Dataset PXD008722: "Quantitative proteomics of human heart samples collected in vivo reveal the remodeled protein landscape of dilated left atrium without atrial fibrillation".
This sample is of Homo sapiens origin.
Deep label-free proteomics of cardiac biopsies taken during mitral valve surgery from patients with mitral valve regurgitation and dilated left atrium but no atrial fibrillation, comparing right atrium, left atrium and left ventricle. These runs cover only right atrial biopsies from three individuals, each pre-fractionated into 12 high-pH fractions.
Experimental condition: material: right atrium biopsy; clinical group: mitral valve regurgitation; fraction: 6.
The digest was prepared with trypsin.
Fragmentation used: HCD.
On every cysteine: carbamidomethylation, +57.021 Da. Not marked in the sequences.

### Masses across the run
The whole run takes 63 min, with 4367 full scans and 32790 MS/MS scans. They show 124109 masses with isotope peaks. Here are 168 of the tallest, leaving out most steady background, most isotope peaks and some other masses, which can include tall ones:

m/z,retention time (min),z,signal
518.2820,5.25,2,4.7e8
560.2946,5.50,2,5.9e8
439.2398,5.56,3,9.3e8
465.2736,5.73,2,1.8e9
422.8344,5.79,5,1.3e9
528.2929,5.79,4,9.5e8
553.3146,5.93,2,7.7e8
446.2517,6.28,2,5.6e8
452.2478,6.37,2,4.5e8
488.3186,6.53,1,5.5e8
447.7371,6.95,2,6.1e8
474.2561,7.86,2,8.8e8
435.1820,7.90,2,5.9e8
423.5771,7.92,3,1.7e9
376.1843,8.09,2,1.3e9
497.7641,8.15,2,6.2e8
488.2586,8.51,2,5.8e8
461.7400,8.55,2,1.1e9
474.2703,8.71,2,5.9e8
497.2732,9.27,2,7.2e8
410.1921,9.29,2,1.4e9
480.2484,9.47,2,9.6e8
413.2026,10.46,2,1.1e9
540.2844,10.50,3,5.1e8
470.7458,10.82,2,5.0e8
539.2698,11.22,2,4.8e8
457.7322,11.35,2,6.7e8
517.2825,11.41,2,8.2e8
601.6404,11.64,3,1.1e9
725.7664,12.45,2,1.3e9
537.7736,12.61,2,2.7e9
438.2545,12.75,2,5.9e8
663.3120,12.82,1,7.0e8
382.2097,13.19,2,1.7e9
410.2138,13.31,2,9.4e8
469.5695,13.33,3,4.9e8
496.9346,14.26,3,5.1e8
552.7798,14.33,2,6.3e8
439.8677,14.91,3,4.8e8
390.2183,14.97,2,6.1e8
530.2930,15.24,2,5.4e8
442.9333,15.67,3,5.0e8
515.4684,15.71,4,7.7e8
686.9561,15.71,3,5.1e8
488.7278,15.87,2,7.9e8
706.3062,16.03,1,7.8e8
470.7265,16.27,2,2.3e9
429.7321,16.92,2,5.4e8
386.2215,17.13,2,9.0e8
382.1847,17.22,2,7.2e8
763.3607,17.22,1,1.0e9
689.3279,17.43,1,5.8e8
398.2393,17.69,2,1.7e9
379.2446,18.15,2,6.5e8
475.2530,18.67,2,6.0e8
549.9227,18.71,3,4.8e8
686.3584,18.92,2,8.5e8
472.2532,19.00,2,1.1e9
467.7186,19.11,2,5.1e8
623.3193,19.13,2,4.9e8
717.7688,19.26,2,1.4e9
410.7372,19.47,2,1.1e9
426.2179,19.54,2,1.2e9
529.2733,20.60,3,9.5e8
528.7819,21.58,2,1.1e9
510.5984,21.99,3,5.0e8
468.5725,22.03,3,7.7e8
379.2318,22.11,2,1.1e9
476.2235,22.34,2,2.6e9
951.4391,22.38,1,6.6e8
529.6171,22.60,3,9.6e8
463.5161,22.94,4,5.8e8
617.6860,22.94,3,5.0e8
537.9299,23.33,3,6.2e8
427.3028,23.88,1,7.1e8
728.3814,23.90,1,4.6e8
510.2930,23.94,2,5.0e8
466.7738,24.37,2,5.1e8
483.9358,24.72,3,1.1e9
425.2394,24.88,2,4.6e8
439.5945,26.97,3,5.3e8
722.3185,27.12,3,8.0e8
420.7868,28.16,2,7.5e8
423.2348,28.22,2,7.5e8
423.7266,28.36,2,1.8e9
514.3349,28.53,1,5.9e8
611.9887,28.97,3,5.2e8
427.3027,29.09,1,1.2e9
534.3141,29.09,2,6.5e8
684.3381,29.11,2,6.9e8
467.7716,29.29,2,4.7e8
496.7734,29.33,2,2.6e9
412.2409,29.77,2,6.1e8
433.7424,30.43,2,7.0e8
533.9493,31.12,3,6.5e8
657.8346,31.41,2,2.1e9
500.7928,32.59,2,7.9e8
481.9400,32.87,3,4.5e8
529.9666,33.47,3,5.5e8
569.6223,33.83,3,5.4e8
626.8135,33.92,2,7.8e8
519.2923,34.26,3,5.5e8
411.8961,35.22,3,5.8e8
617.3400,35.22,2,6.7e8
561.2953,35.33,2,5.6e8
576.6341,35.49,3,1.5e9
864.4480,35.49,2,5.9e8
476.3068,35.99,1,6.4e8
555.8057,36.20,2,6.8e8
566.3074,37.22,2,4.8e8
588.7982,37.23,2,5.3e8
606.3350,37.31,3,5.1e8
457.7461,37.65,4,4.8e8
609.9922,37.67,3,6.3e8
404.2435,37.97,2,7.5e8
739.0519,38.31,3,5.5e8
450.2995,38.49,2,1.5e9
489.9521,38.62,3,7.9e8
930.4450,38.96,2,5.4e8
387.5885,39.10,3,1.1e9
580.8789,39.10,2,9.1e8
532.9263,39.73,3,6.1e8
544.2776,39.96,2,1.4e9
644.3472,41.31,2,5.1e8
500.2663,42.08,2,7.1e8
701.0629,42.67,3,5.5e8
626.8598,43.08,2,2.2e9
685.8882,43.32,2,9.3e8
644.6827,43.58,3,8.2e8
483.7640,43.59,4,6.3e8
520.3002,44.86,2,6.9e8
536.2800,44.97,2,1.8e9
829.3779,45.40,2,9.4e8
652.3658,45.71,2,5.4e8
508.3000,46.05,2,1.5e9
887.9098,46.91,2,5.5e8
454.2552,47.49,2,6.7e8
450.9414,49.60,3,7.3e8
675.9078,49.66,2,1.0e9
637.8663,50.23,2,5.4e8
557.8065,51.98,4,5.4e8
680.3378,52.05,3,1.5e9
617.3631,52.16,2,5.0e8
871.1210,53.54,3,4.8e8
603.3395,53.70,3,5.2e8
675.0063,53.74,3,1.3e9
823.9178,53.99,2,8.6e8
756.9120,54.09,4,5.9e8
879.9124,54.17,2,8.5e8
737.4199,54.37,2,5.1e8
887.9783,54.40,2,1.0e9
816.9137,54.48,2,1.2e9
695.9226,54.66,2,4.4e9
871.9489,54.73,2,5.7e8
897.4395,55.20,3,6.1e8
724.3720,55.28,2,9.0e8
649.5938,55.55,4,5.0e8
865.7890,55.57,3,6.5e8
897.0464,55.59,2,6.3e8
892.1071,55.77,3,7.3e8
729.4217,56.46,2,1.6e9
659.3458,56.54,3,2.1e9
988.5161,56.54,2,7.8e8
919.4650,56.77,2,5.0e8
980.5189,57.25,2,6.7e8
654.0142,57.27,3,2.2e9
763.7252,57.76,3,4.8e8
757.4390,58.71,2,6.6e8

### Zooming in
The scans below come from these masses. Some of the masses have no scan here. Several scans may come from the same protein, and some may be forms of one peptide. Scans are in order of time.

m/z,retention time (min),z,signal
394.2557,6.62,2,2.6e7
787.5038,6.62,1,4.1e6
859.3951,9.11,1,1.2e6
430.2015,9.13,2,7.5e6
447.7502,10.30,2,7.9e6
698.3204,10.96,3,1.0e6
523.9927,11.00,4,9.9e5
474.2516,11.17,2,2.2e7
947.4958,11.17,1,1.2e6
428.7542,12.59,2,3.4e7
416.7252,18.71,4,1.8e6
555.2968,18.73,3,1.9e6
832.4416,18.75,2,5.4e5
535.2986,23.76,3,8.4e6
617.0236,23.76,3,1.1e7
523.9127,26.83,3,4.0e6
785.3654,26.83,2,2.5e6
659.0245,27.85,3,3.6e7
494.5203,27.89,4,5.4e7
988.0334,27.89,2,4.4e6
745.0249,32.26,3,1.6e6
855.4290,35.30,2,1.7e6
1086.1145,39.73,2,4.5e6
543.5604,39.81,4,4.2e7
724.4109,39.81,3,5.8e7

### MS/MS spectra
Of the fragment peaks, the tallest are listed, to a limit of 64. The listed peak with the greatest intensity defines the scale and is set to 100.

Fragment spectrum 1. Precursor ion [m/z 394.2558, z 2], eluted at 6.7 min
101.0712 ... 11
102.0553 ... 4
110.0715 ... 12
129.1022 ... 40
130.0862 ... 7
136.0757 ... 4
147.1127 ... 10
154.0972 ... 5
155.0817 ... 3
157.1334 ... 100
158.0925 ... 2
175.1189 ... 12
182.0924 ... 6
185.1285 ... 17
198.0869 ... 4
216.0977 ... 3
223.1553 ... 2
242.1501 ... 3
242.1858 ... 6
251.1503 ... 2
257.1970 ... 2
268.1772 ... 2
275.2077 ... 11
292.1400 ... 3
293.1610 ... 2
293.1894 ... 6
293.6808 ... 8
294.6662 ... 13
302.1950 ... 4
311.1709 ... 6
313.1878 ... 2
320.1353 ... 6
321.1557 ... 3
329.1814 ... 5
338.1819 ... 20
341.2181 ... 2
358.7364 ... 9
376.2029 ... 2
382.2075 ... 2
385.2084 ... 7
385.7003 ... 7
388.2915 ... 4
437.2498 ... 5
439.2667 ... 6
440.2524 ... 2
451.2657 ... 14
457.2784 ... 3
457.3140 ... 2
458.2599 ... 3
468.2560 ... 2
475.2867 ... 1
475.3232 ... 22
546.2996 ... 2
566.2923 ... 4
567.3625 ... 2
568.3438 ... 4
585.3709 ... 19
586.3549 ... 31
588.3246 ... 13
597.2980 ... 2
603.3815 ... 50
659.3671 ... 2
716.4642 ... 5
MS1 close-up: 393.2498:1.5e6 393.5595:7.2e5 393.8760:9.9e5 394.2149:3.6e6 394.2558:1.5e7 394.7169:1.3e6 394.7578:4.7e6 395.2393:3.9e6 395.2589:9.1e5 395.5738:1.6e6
First choice: AIQSLKK
Confidence: confident, 99%
Peak annotations:
- 101.0712: immonium Q
- 129.1022: y1-H2O
- 130.0862: y1-NH3
- 147.1127: y1
- 157.1334: a2
- 185.1285: b2
- 198.0869: internal QS-H2O
- 216.0977: internal QS
- 242.1501: internal IQ
- 242.1858: internal LK
- 257.1970: y2-H2O
- 275.2077: y2
- 293.1894: y5-H2O++
- 293.6808: y5-NH3++
- 302.1950: y5++
- 311.1709: internal IQS-H2O
- 313.1878: b3
- 329.1814: internal IQS
- 358.7364: y6++
- 382.2075: b4-H2O
- 388.2915: y3
- 457.2784: internal QSLK
- 457.3140: y4-H2O
- 475.3232: y4
- 585.3709: y5-H2O
- 586.3549: y5-NH3
- 603.3815: y5
- 716.4642: y6

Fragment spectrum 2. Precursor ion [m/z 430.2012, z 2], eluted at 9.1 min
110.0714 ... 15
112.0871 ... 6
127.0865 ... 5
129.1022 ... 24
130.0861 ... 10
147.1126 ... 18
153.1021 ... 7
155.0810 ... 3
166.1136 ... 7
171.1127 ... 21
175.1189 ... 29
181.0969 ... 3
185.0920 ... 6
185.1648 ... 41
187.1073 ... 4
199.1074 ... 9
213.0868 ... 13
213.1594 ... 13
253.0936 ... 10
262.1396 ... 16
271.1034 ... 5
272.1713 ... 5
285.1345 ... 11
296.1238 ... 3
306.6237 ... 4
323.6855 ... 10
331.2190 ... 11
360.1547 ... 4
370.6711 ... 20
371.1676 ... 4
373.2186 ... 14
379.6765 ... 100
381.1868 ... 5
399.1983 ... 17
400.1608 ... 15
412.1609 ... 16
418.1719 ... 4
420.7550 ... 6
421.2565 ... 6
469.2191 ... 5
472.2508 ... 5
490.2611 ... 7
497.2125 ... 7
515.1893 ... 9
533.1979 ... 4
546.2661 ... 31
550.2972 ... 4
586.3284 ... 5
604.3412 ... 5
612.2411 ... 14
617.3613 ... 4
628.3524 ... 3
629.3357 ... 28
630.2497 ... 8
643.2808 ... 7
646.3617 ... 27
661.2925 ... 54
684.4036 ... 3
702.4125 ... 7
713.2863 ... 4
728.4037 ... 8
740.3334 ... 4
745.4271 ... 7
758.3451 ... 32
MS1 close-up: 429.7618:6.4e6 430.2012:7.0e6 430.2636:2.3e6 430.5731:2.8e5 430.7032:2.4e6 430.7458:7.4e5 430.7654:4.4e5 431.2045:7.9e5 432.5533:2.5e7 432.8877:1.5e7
First choice: TPDFHDK
Confidence: confident, 99%
Peak annotations:
- 110.0714: immonium H
- 129.1022: y1-H2O
- 130.0861: y1-NH3
- 147.1126: y1
- 171.1127: a2
- 181.0969: b2-H2O
- 185.0920: internal PD-CO
- 199.1074: b2
- 213.0868: internal PD
- 253.0936: internal HD
- 262.1396: y2
- 285.1345: internal FH
- 296.1238: b3-H2O
- 360.1547: internal PDF
- 370.6711: y6-H2O++
- 371.1676: y6-NH3++
- 379.6765: y6++
- 381.1868: y3-H2O
- 399.1983: y3
- 400.1608: internal DFH
- 497.2125: internal PDFH
- 515.1893: internal DFHD
- 546.2661: y4
- 612.2411: internal PDFHD
- 643.2808: y5-H2O
- 661.2925: y5
- 713.2863: b6
- 740.3334: y6-H2O
- 758.3451: y6

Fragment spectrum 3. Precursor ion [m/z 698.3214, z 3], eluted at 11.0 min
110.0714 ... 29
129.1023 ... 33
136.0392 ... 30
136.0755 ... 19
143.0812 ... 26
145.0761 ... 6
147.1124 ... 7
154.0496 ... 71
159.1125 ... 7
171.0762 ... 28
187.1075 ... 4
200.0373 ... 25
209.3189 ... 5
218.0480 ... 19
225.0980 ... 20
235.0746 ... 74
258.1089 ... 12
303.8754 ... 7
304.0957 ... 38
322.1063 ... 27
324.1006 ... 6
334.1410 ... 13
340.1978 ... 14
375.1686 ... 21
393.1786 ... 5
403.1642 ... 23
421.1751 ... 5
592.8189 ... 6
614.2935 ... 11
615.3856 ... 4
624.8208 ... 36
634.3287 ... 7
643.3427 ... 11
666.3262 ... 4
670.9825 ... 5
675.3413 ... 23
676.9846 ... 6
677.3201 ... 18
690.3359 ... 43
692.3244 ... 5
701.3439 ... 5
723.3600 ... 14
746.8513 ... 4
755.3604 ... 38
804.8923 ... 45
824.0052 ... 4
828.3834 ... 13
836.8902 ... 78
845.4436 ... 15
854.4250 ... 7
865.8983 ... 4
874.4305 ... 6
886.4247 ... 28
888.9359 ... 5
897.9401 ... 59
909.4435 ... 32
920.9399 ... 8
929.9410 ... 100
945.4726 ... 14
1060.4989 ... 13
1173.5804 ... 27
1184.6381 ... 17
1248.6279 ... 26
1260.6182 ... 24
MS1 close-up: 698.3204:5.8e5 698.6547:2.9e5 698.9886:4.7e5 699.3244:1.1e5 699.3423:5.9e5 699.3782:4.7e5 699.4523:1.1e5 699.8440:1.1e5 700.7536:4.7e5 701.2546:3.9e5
First choice: SM[+15.9949]SVYCTPNKPSRTSM[+15.9949]SK
Confidence: probable, 90%
Peak annotations:
- 129.1023: y1-H2O
- 136.0755: immonium Y
- 147.1124: y1
- 159.1125: internal SV-CO
- 171.0762: b2-CH4SO
- 187.1075: internal SV
- 235.0746: b2
- 258.1089: b3-CH4SO
- 304.0957: b3-H2O
- 322.1063: b3
- 324.1006: internal YC
- 334.1410: internal M[+15.9949]SV
- 340.1978: internal PNK
- 393.1786: a4
- 403.1642: b4-H2O
- 421.1751: b4
- 592.8189: y11-CH4SO++
- 624.8208: y11++
- 643.3427: y12-CH4SO++
- 675.3413: y12++
- 676.9846: precursor-CH4SO+++
- 723.3600: y13-CH4SO++
- 746.8513: y13-NH3++
- 755.3604: y13++
- 804.8923: y14-CH4SO++
- 828.3834: y14-NH3++
- 836.8902: y14++
- 845.4436: y8-CH4SO
- 854.4250: y15-CH4SO++
- 886.4247: y15++
- 897.9401: y16-CH4SO++
- 909.4435: y8
- 920.9399: y16-H2O++
- 929.9410: y16++
- 1184.6381: y11-CH4SO
- 1248.6279: y11

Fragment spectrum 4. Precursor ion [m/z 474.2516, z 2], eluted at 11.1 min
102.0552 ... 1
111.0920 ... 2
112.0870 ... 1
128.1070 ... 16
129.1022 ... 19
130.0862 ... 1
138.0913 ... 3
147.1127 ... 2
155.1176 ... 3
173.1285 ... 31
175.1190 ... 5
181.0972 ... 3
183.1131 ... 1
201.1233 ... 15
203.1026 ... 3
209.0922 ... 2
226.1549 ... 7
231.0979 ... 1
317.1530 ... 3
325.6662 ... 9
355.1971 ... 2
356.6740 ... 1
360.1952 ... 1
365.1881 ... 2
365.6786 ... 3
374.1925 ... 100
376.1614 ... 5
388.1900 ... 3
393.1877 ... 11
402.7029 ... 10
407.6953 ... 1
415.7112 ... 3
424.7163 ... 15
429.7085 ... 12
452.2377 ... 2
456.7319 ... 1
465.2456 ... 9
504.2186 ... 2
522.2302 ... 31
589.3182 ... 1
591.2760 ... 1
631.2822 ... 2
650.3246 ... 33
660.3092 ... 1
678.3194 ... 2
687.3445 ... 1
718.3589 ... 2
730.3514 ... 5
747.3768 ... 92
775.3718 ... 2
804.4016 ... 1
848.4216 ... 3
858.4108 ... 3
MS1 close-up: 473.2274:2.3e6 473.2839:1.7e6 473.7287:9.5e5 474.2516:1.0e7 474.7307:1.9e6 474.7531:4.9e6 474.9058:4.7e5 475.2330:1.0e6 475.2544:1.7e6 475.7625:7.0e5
First choice: VTPKEW[+31.9898]R
Confidence: probable, 90%
Peak annotations:
- 102.0552: immonium E
- 112.0870: immonium R-NH3
- 173.1285: a2
- 175.1190: y1
- 183.1131: b2-H2O
- 201.1233: b2
- 226.1549: internal PK
- 317.1530: y4-NH3++
- 325.6662: y4++
- 355.1971: internal PKE
- 365.1881: y5-H2O++
- 365.6786: y5-NH3++
- 374.1925: y5++
- 376.1614: y2-NH3
- 393.1877: y2
- 415.7112: y6-H2O++
- 424.7163: y6++
- 465.2456: precursor-H2O++
- 504.2186: y3-H2O
- 522.2302: y3
- 650.3246: y4
- 730.3514: y5-NH3
- 747.3768: y5
- 848.4216: y6

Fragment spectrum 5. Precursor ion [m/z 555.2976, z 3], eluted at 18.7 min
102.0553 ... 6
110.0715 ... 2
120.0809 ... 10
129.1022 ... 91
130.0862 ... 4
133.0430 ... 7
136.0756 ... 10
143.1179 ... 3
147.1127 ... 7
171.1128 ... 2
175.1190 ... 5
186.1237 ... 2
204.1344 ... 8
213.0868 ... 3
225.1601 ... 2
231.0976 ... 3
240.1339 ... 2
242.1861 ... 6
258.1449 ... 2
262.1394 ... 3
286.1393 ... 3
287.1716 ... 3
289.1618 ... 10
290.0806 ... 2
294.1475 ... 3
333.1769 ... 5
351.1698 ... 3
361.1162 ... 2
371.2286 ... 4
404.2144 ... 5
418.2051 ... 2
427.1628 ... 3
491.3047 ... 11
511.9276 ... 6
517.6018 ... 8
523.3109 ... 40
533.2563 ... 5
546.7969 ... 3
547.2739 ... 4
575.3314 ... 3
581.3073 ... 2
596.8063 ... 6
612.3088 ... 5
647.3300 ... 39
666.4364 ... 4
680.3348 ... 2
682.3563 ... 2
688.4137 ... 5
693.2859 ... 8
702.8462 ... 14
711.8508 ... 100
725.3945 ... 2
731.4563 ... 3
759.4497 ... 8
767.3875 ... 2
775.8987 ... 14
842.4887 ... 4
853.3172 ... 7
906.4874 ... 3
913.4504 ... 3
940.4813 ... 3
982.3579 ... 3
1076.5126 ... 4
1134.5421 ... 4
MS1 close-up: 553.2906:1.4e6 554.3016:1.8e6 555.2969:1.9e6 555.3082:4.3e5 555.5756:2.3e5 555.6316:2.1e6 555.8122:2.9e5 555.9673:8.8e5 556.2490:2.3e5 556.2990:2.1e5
First choice: LKETVYNLREENR
Confidence: confident, 99%
Peak annotations:
- 102.0553: immonium E
- 136.0756: immonium Y
- 175.1190: y1
- 213.0868: internal ET-H2O
- 225.1601: b2-NH3
- 231.0976: internal ET
- 240.1339: internal KE-H2O
- 242.1861: b2
- 258.1449: internal KE
- 289.1618: y2
- 371.2286: b3
- 418.2051: y3
- 517.6018: y12+++
- 547.2739: y8++
- 596.8063: y9++
- 647.3300: y10++
- 702.8462: y11-H2O++
- 711.8508: y11++
- 767.3875: y12-NH3++
- 775.8987: y12++
- 913.4504: y7-NH3
- 1076.5126: y8-NH3

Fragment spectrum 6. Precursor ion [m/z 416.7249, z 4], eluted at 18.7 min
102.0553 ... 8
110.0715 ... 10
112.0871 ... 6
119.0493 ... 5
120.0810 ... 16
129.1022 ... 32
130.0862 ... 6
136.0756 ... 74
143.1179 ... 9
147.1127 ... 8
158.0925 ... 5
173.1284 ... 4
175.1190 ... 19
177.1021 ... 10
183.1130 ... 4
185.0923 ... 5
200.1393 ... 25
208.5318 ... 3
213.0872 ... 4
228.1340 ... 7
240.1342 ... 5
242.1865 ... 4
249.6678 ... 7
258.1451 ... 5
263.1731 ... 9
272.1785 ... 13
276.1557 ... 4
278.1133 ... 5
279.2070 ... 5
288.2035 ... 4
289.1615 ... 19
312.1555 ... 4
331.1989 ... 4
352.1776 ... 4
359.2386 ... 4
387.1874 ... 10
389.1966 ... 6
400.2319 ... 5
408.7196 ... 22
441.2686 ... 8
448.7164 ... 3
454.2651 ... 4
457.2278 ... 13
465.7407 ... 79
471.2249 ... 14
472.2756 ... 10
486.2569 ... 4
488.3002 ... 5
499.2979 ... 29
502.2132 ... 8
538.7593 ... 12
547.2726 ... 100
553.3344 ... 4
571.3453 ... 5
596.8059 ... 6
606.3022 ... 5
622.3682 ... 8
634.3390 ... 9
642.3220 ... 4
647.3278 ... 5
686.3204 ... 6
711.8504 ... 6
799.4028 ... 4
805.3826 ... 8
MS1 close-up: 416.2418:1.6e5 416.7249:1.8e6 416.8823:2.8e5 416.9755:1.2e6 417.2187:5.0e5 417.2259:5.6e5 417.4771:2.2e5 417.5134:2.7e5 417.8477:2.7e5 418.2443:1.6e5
Same neutral mass as scan 5, in a different charge state and at about the same time. Recurring here: that scan's b2, y1, y2, y8++, y9++, y10++ and y11++.
First choice: LKETVYNLREENR
Confidence: confident, 99%
Peak annotations:
- 102.0553: immonium E
- 112.0871: immonium R-NH3
- 136.0756: immonium Y
- 158.0925: y1-NH3
- 175.1190: y1
- 200.1393: internal NL-CO
- 228.1340: internal NL
- 240.1342: internal KE-H2O
- 242.1865: b2
- 258.1451: internal KE
- 278.1133: internal YN
- 289.1615: y2
- 352.1776: y5++
- 408.7196: y6++
- 454.2651: b4-H2O
- 457.2278: y7-NH3++
- 465.7407: y7++
- 472.2756: b4
- 538.7593: y8-NH3++
- 547.2726: y8++
- 553.3344: b5-H2O
- 571.3453: b5
- 596.8059: y9++
- 647.3278: y10++
- 686.3204: y5-NH3
- 711.8504: y11++
- 799.4028: y6-NH3

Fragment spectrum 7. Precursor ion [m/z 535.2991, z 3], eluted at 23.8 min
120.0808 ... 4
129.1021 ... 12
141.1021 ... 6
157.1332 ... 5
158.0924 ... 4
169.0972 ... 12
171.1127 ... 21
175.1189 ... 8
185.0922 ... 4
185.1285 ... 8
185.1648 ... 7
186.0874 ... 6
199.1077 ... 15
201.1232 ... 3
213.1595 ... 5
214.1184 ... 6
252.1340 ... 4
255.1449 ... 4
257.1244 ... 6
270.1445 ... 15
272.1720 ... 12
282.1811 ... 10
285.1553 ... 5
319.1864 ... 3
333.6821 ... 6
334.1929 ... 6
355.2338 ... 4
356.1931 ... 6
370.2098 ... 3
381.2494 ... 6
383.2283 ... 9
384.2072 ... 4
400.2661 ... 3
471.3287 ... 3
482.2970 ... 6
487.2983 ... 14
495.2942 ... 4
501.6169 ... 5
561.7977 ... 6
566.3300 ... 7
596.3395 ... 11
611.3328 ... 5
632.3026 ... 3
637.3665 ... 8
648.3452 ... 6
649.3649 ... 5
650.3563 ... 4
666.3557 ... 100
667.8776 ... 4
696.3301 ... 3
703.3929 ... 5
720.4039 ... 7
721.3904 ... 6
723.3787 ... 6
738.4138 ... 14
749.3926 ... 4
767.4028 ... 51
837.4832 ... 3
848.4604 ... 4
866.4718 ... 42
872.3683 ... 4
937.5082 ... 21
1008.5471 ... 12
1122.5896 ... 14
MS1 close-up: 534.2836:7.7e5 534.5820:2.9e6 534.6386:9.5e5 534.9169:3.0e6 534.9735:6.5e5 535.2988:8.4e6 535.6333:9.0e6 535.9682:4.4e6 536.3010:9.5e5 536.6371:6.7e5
First choice: no peptide assigned

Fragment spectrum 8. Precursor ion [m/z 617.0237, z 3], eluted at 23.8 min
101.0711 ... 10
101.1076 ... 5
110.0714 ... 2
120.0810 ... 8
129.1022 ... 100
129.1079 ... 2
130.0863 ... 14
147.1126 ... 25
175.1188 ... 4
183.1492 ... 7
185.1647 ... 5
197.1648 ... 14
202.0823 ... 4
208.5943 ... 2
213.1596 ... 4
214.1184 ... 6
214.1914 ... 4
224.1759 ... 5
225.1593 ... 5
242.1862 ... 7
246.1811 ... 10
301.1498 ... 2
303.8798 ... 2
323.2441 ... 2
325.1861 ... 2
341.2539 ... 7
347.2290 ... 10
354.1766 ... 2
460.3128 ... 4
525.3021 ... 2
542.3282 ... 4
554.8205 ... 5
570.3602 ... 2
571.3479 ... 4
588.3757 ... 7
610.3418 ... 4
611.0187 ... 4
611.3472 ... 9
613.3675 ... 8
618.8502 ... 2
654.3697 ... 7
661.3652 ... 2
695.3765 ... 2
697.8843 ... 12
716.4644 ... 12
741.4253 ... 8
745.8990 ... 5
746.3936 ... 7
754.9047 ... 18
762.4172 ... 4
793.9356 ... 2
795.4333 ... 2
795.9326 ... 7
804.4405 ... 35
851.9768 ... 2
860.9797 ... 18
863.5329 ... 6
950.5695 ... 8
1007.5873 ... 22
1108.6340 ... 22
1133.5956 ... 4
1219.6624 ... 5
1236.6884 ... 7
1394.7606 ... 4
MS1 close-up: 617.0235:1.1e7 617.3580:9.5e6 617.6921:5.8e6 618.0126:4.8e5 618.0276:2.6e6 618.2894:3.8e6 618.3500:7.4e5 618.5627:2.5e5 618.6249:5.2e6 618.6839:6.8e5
First choice: KIVNSAQTGSFKQLTVK
Confidence: confident, 99%
Peak annotations:
- 101.0711: immonium Q
- 101.1076: a1
- 120.0810: immonium F
- 129.1022: y1-H2O
- 130.0863: y1-NH3
- 147.1126: y1
- 185.1647: internal IV-CO
- 202.0823: internal NS
- 213.1596: internal IV
- 214.1184: internal VN
- 214.1914: a2
- 224.1759: b2-H2O
- 225.1593: b2-NH3
- 242.1862: b2
- 246.1811: y2
- 301.1498: internal VNS
- 323.2441: b3-H2O
- 341.2539: b3
- 347.2290: y3
- 460.3128: y4
- 525.3021: b5-NH3
- 542.3282: b5
- 554.8205: y10++
- 570.3602: y5-H2O
- 571.3479: y5-NH3
- 588.3757: y5
- 610.3418: y11-NH3++
- 611.0187: precursor-H2O+++
- 611.3472: precursor-NH3+++
- 613.3675: b6
- 618.8502: y11++
- 654.3697: y12++
- 695.3765: b13++
- 697.8843: y13++
- 716.4644: y6
- 741.4253: b7
- 745.8990: y14-H2O++
- 746.3936: y14-NH3++
- 754.9047: y14++
- 793.9356: b15-NH3++
- 795.4333: y15-H2O++
- 795.9326: y15-NH3++
- 804.4405: y15++
- 851.9768: b16++
- 860.9797: y16++
- 863.5329: y7
- 950.5695: y8
- 1007.5873: y9
- 1108.6340: y10
- 1133.5956: b11
- 1219.6624: y11-NH3
- 1236.6884: y11
- 1394.7606: y13

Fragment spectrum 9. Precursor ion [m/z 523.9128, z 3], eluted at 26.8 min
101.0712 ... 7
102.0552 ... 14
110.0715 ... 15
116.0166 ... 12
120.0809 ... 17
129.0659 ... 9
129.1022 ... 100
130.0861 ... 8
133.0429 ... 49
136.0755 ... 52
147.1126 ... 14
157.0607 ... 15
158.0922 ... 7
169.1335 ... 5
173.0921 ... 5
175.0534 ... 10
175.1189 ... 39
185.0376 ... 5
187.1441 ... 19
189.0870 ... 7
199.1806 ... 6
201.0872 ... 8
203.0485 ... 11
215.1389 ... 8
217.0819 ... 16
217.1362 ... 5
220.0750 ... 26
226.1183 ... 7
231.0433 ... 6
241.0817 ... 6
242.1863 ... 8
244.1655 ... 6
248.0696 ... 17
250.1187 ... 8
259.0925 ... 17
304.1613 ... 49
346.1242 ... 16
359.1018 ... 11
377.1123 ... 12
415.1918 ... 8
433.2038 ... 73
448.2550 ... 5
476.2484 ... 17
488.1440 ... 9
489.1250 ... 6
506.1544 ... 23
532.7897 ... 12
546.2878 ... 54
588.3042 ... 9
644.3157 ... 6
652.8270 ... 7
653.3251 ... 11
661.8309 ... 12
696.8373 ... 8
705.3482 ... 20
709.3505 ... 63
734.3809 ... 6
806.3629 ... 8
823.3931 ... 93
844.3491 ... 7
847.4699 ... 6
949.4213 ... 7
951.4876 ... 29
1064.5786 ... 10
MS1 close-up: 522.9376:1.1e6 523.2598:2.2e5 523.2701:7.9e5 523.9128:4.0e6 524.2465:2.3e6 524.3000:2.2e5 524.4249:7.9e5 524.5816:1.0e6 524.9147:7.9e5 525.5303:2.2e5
First choice: CSEEIKNYIEER
Confidence: confident, 99%
Peak annotations:
- 102.0552: immonium E
- 133.0429: a1
- 136.0755: immonium Y
- 158.0922: y1-NH3
- 175.1189: y1
- 189.0870: internal SE-CO
- 217.0819: internal SE
- 220.0750: a2
- 241.0817: internal EE-H2O
- 242.1863: internal IK
- 248.0696: b2
- 259.0925: internal EE
- 304.1613: y2
- 346.1242: internal SEE
- 359.1018: b3-H2O
- 377.1123: b3
- 415.1918: y3-H2O
- 433.2038: y3
- 476.2484: y7++
- 488.1440: b4-H2O
- 506.1544: b4
- 532.7897: y8++
- 546.2878: y4
- 588.3042: y9-H2O++
- 652.8270: y10-H2O++
- 653.3251: y10-NH3++
- 661.8309: y10++
- 696.8373: y11-NH3++
- 705.3482: y11++
- 709.3505: y5
- 806.3629: y6-NH3
- 823.3931: y6
- 844.3491: b7-NH3
- 951.4876: y7
- 1064.5786: y8

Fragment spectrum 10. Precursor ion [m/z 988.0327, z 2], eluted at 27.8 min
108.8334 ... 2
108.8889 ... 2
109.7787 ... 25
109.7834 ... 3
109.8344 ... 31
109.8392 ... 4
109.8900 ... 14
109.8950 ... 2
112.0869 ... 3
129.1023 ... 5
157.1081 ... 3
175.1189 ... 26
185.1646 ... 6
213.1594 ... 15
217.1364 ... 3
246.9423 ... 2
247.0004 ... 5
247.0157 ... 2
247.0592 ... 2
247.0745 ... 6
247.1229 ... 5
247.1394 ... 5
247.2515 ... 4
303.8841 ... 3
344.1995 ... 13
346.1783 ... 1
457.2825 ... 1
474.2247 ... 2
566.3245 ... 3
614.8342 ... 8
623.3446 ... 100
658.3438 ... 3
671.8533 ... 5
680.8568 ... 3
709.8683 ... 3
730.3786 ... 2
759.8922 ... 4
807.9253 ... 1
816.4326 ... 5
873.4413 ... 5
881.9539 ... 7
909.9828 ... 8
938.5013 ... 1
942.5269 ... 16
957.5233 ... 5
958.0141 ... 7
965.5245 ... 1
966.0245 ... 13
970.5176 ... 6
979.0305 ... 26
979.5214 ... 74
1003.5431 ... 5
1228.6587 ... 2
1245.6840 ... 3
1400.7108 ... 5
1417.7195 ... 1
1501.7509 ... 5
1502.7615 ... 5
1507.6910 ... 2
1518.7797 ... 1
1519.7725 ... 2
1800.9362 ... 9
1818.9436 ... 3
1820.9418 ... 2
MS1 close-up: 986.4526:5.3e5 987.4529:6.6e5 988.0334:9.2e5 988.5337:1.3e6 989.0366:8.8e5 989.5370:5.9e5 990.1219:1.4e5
First choice: VIMITGDNKGTAVAICRR
Confidence: confident, 99%
Peak annotations:
- 112.0869: immonium R-NH3
- 157.1081: y1-H2O
- 175.1189: y1
- 185.1646: a2
- 213.1594: b2
- 344.1995: b3
- 346.1783: internal MIT
- 457.2825: b4
- 474.2247: y3-NH3
- 566.3245: y10++
- 614.8342: y11-NH3++
- 623.3446: y11++
- 658.3438: y5-NH3
- 671.8533: y12-H2O++
- 680.8568: y12++
- 730.3786: b7
- 759.8922: y14++
- 807.9253: y15-NH3++
- 816.4326: y15++
- 873.4413: y16-NH3++
- 881.9539: y16++
- 938.5013: y17++
- 979.0305: precursor-H2O++
- 979.5214: precursor-NH3++
- 1003.5431: y9
- 1228.6587: y11-NH3
- 1245.6840: y11
- 1400.7108: y13-NH3
- 1417.7195: y13
- 1501.7509: y14-NH3
- 1502.7615: y14-NH3 13C
- 1518.7797: y14
- 1519.7725: y14 13C
- 1800.9362: b17

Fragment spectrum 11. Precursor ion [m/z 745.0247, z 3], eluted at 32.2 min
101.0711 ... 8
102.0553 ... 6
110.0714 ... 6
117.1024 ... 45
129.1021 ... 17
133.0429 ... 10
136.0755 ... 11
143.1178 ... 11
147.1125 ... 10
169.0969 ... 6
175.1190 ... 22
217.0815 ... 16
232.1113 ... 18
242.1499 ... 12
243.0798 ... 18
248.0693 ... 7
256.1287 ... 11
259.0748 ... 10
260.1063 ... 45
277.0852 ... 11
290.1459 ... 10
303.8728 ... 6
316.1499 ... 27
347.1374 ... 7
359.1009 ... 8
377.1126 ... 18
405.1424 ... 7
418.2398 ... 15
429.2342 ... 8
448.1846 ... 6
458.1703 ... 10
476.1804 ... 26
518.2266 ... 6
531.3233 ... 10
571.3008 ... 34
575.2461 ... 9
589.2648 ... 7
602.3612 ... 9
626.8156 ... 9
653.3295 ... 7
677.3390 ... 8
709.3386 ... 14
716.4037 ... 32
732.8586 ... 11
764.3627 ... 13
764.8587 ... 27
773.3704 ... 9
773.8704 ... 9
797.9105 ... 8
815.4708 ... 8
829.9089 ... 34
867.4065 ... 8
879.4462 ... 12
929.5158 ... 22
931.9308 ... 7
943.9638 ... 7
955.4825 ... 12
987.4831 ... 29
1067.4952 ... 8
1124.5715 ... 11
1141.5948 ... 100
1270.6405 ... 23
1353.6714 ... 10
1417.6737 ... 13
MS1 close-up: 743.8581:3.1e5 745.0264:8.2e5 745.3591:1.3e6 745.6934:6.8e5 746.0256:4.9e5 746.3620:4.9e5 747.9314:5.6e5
First choice: VCSEVLQM[+15.9949]EPDNVNALKDR
Confidence: confident, 99%
Peak annotations:
- 101.0711: immonium Q
- 102.0553: immonium E
- 133.0429: immonium C(cam)
- 175.1190: y1
- 217.0815: internal SE
- 232.1113: a2
- 242.1499: internal LQ
- 248.0693: internal CS
- 259.0748: internal M[+15.9949]E-H2O
- 260.1063: b2
- 277.0852: internal M[+15.9949]E
- 290.1459: y2
- 316.1499: internal SEV
- 347.1374: b3
- 359.1009: internal CSE-H2O
- 377.1126: internal CSE
- 405.1424: internal QM[+15.9949]E
- 418.2398: y3
- 429.2342: internal SEVL
- 448.1846: a4
- 458.1703: b4-H2O
- 476.1804: b4
- 518.2266: internal LQM[+15.9949]E
- 531.3233: y4
- 571.3008: y10++
- 575.2461: b5
- 602.3612: y5
- 626.8156: y11-H2O++
- 677.3390: y12-CH4SO++
- 709.3386: y12++
- 716.4037: y6
- 764.3627: y13-H2O++
- 764.8587: y13-NH3++
- 773.3704: y13++
- 773.8704: y13++ 13C
- 797.9105: y14-CH4SO++
- 815.4708: y7
- 829.9089: y14++
- 879.4462: y15++
- 929.5158: y8
- 943.9638: y16++
- 955.4825: y17-CH4SO++
- 987.4831: y17++
- 1067.4952: y18++
- 1124.5715: y10-NH3
- 1141.5948: y10
- 1270.6405: y11
- 1353.6714: y12-CH4SO
- 1417.6737: y12

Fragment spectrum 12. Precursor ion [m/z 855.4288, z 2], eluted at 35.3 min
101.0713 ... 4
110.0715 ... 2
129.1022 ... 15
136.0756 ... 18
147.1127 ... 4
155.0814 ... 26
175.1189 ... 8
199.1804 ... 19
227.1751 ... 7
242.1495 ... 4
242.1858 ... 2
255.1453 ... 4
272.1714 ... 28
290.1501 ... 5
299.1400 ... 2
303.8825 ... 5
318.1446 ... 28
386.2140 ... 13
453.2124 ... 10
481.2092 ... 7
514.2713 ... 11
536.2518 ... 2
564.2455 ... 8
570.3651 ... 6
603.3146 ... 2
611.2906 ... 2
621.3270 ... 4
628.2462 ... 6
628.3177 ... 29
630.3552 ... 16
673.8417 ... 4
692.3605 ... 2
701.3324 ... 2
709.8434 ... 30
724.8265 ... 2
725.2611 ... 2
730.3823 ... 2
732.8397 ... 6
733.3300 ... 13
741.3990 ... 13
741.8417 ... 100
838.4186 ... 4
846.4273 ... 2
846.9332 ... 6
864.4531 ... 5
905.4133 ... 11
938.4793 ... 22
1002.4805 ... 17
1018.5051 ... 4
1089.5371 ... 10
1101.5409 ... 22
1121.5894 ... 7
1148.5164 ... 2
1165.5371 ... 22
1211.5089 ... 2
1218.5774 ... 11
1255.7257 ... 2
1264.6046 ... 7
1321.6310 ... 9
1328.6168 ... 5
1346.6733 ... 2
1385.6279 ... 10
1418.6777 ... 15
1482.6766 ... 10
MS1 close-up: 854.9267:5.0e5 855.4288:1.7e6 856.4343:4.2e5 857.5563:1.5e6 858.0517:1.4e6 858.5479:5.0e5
First choice: YSLKEALCDPTVASR
Confidence: confident, 98%
Peak annotations:
- 136.0756: immonium Y
- 175.1189: y1
- 453.2124: y8++
- 603.3146: b5-H2O
- 621.3270: b5
- 630.3552: y6
- 673.8417: y12++
- 692.3605: b6
- 730.3823: y13++
- 846.4273: precursor-H2O++
- 905.4133: y8
- 1018.5051: y9
- 1089.5371: y10
- 1218.5774: y11
- 1346.6733: y12
Looks chimeric with: LLPGYYM[+15.9949]NLNQNPR, charge 2, m/z 854.93; its peaks: b2 227.1751, y2 272.1714, y3 386.2140, y4 514.2713, y5 628.3177, y6 741.3990, y8 1002.4805, y9 1165.5371, y11 1385.6279, y12 1482.6766

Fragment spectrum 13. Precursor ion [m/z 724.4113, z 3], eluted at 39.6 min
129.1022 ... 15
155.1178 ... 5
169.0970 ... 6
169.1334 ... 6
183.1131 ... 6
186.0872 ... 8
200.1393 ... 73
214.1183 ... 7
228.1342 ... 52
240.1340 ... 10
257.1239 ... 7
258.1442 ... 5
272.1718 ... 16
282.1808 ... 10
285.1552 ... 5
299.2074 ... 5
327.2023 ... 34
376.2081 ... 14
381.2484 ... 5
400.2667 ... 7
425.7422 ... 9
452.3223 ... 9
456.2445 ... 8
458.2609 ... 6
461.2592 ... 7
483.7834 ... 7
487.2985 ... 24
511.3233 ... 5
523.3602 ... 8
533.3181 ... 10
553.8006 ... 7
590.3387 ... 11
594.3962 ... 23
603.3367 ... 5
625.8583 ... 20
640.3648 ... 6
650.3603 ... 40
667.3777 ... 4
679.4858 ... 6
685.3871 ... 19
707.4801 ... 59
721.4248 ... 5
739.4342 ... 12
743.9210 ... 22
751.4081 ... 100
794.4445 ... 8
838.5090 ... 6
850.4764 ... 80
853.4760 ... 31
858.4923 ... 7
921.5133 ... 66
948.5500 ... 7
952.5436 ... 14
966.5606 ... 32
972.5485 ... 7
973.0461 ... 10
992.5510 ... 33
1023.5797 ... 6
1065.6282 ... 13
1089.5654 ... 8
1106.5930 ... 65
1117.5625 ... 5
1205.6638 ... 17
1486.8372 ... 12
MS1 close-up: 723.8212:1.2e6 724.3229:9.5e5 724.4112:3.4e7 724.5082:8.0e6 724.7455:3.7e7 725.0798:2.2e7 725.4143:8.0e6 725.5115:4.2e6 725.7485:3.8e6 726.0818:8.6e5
First choice: NLVEKTPALVNAAVTYSKPR
Confidence: confident, 99%
Peak annotations:
- 169.0970: internal PA
- 186.0872: internal NA
- 200.1393: a2
- 214.1183: internal VN
- 228.1342: b2
- 240.1340: internal EK-H2O
- 257.1239: internal NAA
- 258.1442: internal EK
- 272.1718: y2
- 282.1808: internal PAL
- 285.1552: internal VNA
- 299.2074: a3
- 327.2023: b3
- 376.2081: y6++
- 381.2484: internal PALV
- 400.2667: y3
- 425.7422: y7++
- 456.2445: b4
- 458.2609: internal VEKT
- 461.2592: y8++
- 483.7834: b9++
- 487.2985: y4
- 533.3181: b10++
- 553.8006: y10++
- 590.3387: b11++
- 603.3367: y11++
- 625.8583: b12++
- 650.3603: y5
- 667.3777: b6-H2O
- 685.3871: b6
- 743.9210: y14++
- 751.4081: y6
- 794.4445: y15++
- 850.4764: y7
- 853.4760: b8
- 858.4923: y16++
- 921.5133: y8
- 948.5500: b9-H2O
- 966.5606: b9
- 972.5485: y18++
- 973.0461: y18++ 13C
- 992.5510: y9
- 1065.6282: b10
- 1089.5654: y10-NH3
- 1106.5930: y10
- 1205.6638: y11
- 1486.8372: y14

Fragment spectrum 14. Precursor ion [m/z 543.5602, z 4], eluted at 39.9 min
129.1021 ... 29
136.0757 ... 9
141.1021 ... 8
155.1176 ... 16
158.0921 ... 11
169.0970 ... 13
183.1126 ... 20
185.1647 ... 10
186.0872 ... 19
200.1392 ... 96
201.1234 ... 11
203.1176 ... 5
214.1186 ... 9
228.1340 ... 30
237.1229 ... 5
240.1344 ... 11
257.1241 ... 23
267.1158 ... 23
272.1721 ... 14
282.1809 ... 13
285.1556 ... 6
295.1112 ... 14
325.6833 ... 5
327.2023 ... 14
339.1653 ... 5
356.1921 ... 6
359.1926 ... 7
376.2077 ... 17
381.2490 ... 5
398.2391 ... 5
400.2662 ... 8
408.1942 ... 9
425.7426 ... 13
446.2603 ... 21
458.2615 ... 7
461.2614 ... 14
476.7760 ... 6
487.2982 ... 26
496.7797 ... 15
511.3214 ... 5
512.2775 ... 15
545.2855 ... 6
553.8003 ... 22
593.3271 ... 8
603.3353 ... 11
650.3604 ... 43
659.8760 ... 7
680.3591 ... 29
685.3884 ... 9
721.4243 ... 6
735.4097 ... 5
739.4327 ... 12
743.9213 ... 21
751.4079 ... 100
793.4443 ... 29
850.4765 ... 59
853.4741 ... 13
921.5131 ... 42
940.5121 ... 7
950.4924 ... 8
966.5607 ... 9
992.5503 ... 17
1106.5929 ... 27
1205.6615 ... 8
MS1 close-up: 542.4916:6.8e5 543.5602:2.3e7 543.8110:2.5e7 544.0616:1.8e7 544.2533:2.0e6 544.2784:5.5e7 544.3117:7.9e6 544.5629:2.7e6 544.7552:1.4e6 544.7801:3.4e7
The same neutral mass as scan 13, in a different charge state and at about the same time. The peaks in common include that scan's y8, y8++, y9, y10, y10++, y11, y11++ and y14++.
First choice: NLVEKTPALVNAAVTYSKPR
Confidence: confident, 99%
Peak annotations:
- 136.0757: immonium Y
- 141.1021: internal PA-CO
- 158.0921: y1-NH3
- 169.0970: internal PA
- 183.1126: internal VT-H2O
- 186.0872: internal NA
- 200.1392: a2
- 201.1234: internal VT
- 214.1186: internal VN
- 228.1340: b2
- 257.1241: internal NAA
- 272.1721: y2
- 282.1809: internal PAL
- 285.1556: internal VNA
- 325.6833: y5++
- 327.2023: b3
- 356.1921: internal VNAA
- 359.1926: internal EKT
- 376.2077: y6++
- 381.2490: internal PALV
- 398.2391: internal KTPA
- 400.2662: y3
- 425.7426: y7++
- 458.2615: internal VEKT
- 461.2614: y8++
- 487.2982: y4
- 496.7797: y9++
- 545.2855: y10-NH3++
- 553.8003: y10++
- 603.3353: y11++
- 650.3604: y5
- 659.8760: y12++
- 685.3884: b6
- 735.4097: y14-NH3++
- 743.9213: y14++
- 751.4079: y6
- 850.4765: y7
- 853.4741: b8
- 921.5131: y8
- 966.5607: b9
- 992.5503: y9
- 1106.5929: y10
- 1205.6615: y11
Looks chimeric with: M[+15.9949]FLSFPTTK, charge 2, m/z 544.28; its peaks: b2 295.1112, b3 408.1942, y4 446.2603, y5 593.3271, y6 680.3591, y7 793.4443, y8 940.5121

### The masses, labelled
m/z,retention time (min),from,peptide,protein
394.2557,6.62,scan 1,AIQSLKK,ATP5MG (or a close relative)
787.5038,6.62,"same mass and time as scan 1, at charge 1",AIQSLKK,ATP5MG (or a close relative)
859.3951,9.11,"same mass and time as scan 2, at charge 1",TPDFHDK,COX7B
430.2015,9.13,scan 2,TPDFHDK,COX7B
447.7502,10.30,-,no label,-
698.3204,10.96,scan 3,SM[+15.9949]SVYCTPNKPSRTSM[+15.9949]SK,ATP2A2
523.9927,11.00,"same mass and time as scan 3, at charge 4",SM[+15.9949]SVYCTPNKPSRTSM[+15.9949]SK,ATP2A2
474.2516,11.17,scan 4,VTPKEW[+31.9898]R,COX7B
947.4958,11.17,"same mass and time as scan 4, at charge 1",VTPKEW[+31.9898]R,COX7B
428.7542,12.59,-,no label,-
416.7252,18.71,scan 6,LKETVYNLREENR,GOLIM4
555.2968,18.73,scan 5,LKETVYNLREENR,GOLIM4
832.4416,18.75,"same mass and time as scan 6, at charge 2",LKETVYNLREENR,GOLIM4
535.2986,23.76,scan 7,no label,-
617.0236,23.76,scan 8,KIVNSAQTGSFKQLTVK,ATP5MG
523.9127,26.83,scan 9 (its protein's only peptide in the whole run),CSEEIKNYIEER,GNG11 (rests on one peptide)
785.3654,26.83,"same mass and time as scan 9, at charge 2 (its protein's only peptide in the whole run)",CSEEIKNYIEER,GNG11 (rests on one peptide)
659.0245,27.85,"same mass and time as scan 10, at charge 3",VIMITGDNKGTAVAICRR,ATP2A2
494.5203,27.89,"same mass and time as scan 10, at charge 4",VIMITGDNKGTAVAICRR,ATP2A2
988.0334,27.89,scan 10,VIMITGDNKGTAVAICRR,ATP2A2
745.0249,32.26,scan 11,VCSEVLQM[+15.9949]EPDNVNALKDR,DNAJC3
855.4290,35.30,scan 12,YSLKEALCDPTVASR,PELO
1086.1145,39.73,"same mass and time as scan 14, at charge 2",NLVEKTPALVNAAVTYSKPR,ATP5MG
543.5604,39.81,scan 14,NLVEKTPALVNAAVTYSKPR,ATP5MG
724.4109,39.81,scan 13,NLVEKTPALVNAAVTYSKPR,ATP5MG

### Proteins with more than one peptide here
- Scans 1, 8, 13 and 14: 3 peptides of ATP synthase F(0) complex subunit g, mitochondrial (ATP5MG, O75964). These scans cover residues 7-26 and 49-71 of its 103 residues. 1 of the peptides could also come from a close relative.
- Scans 2 and 4: 2 peptides of Cytochrome c oxidase subunit 7B, mitochondrial (COX7B, P24311). These scans cover residues 30-36 and 72-78 of its 80 residues.
- Scans 3 and 10: 2 peptides of Sarcoplasmic/endoplasmic reticulum calcium ATPase 2 (ATP2A2, P16615). These scans cover residues 493-510 and 620-637 of its 1042 residues.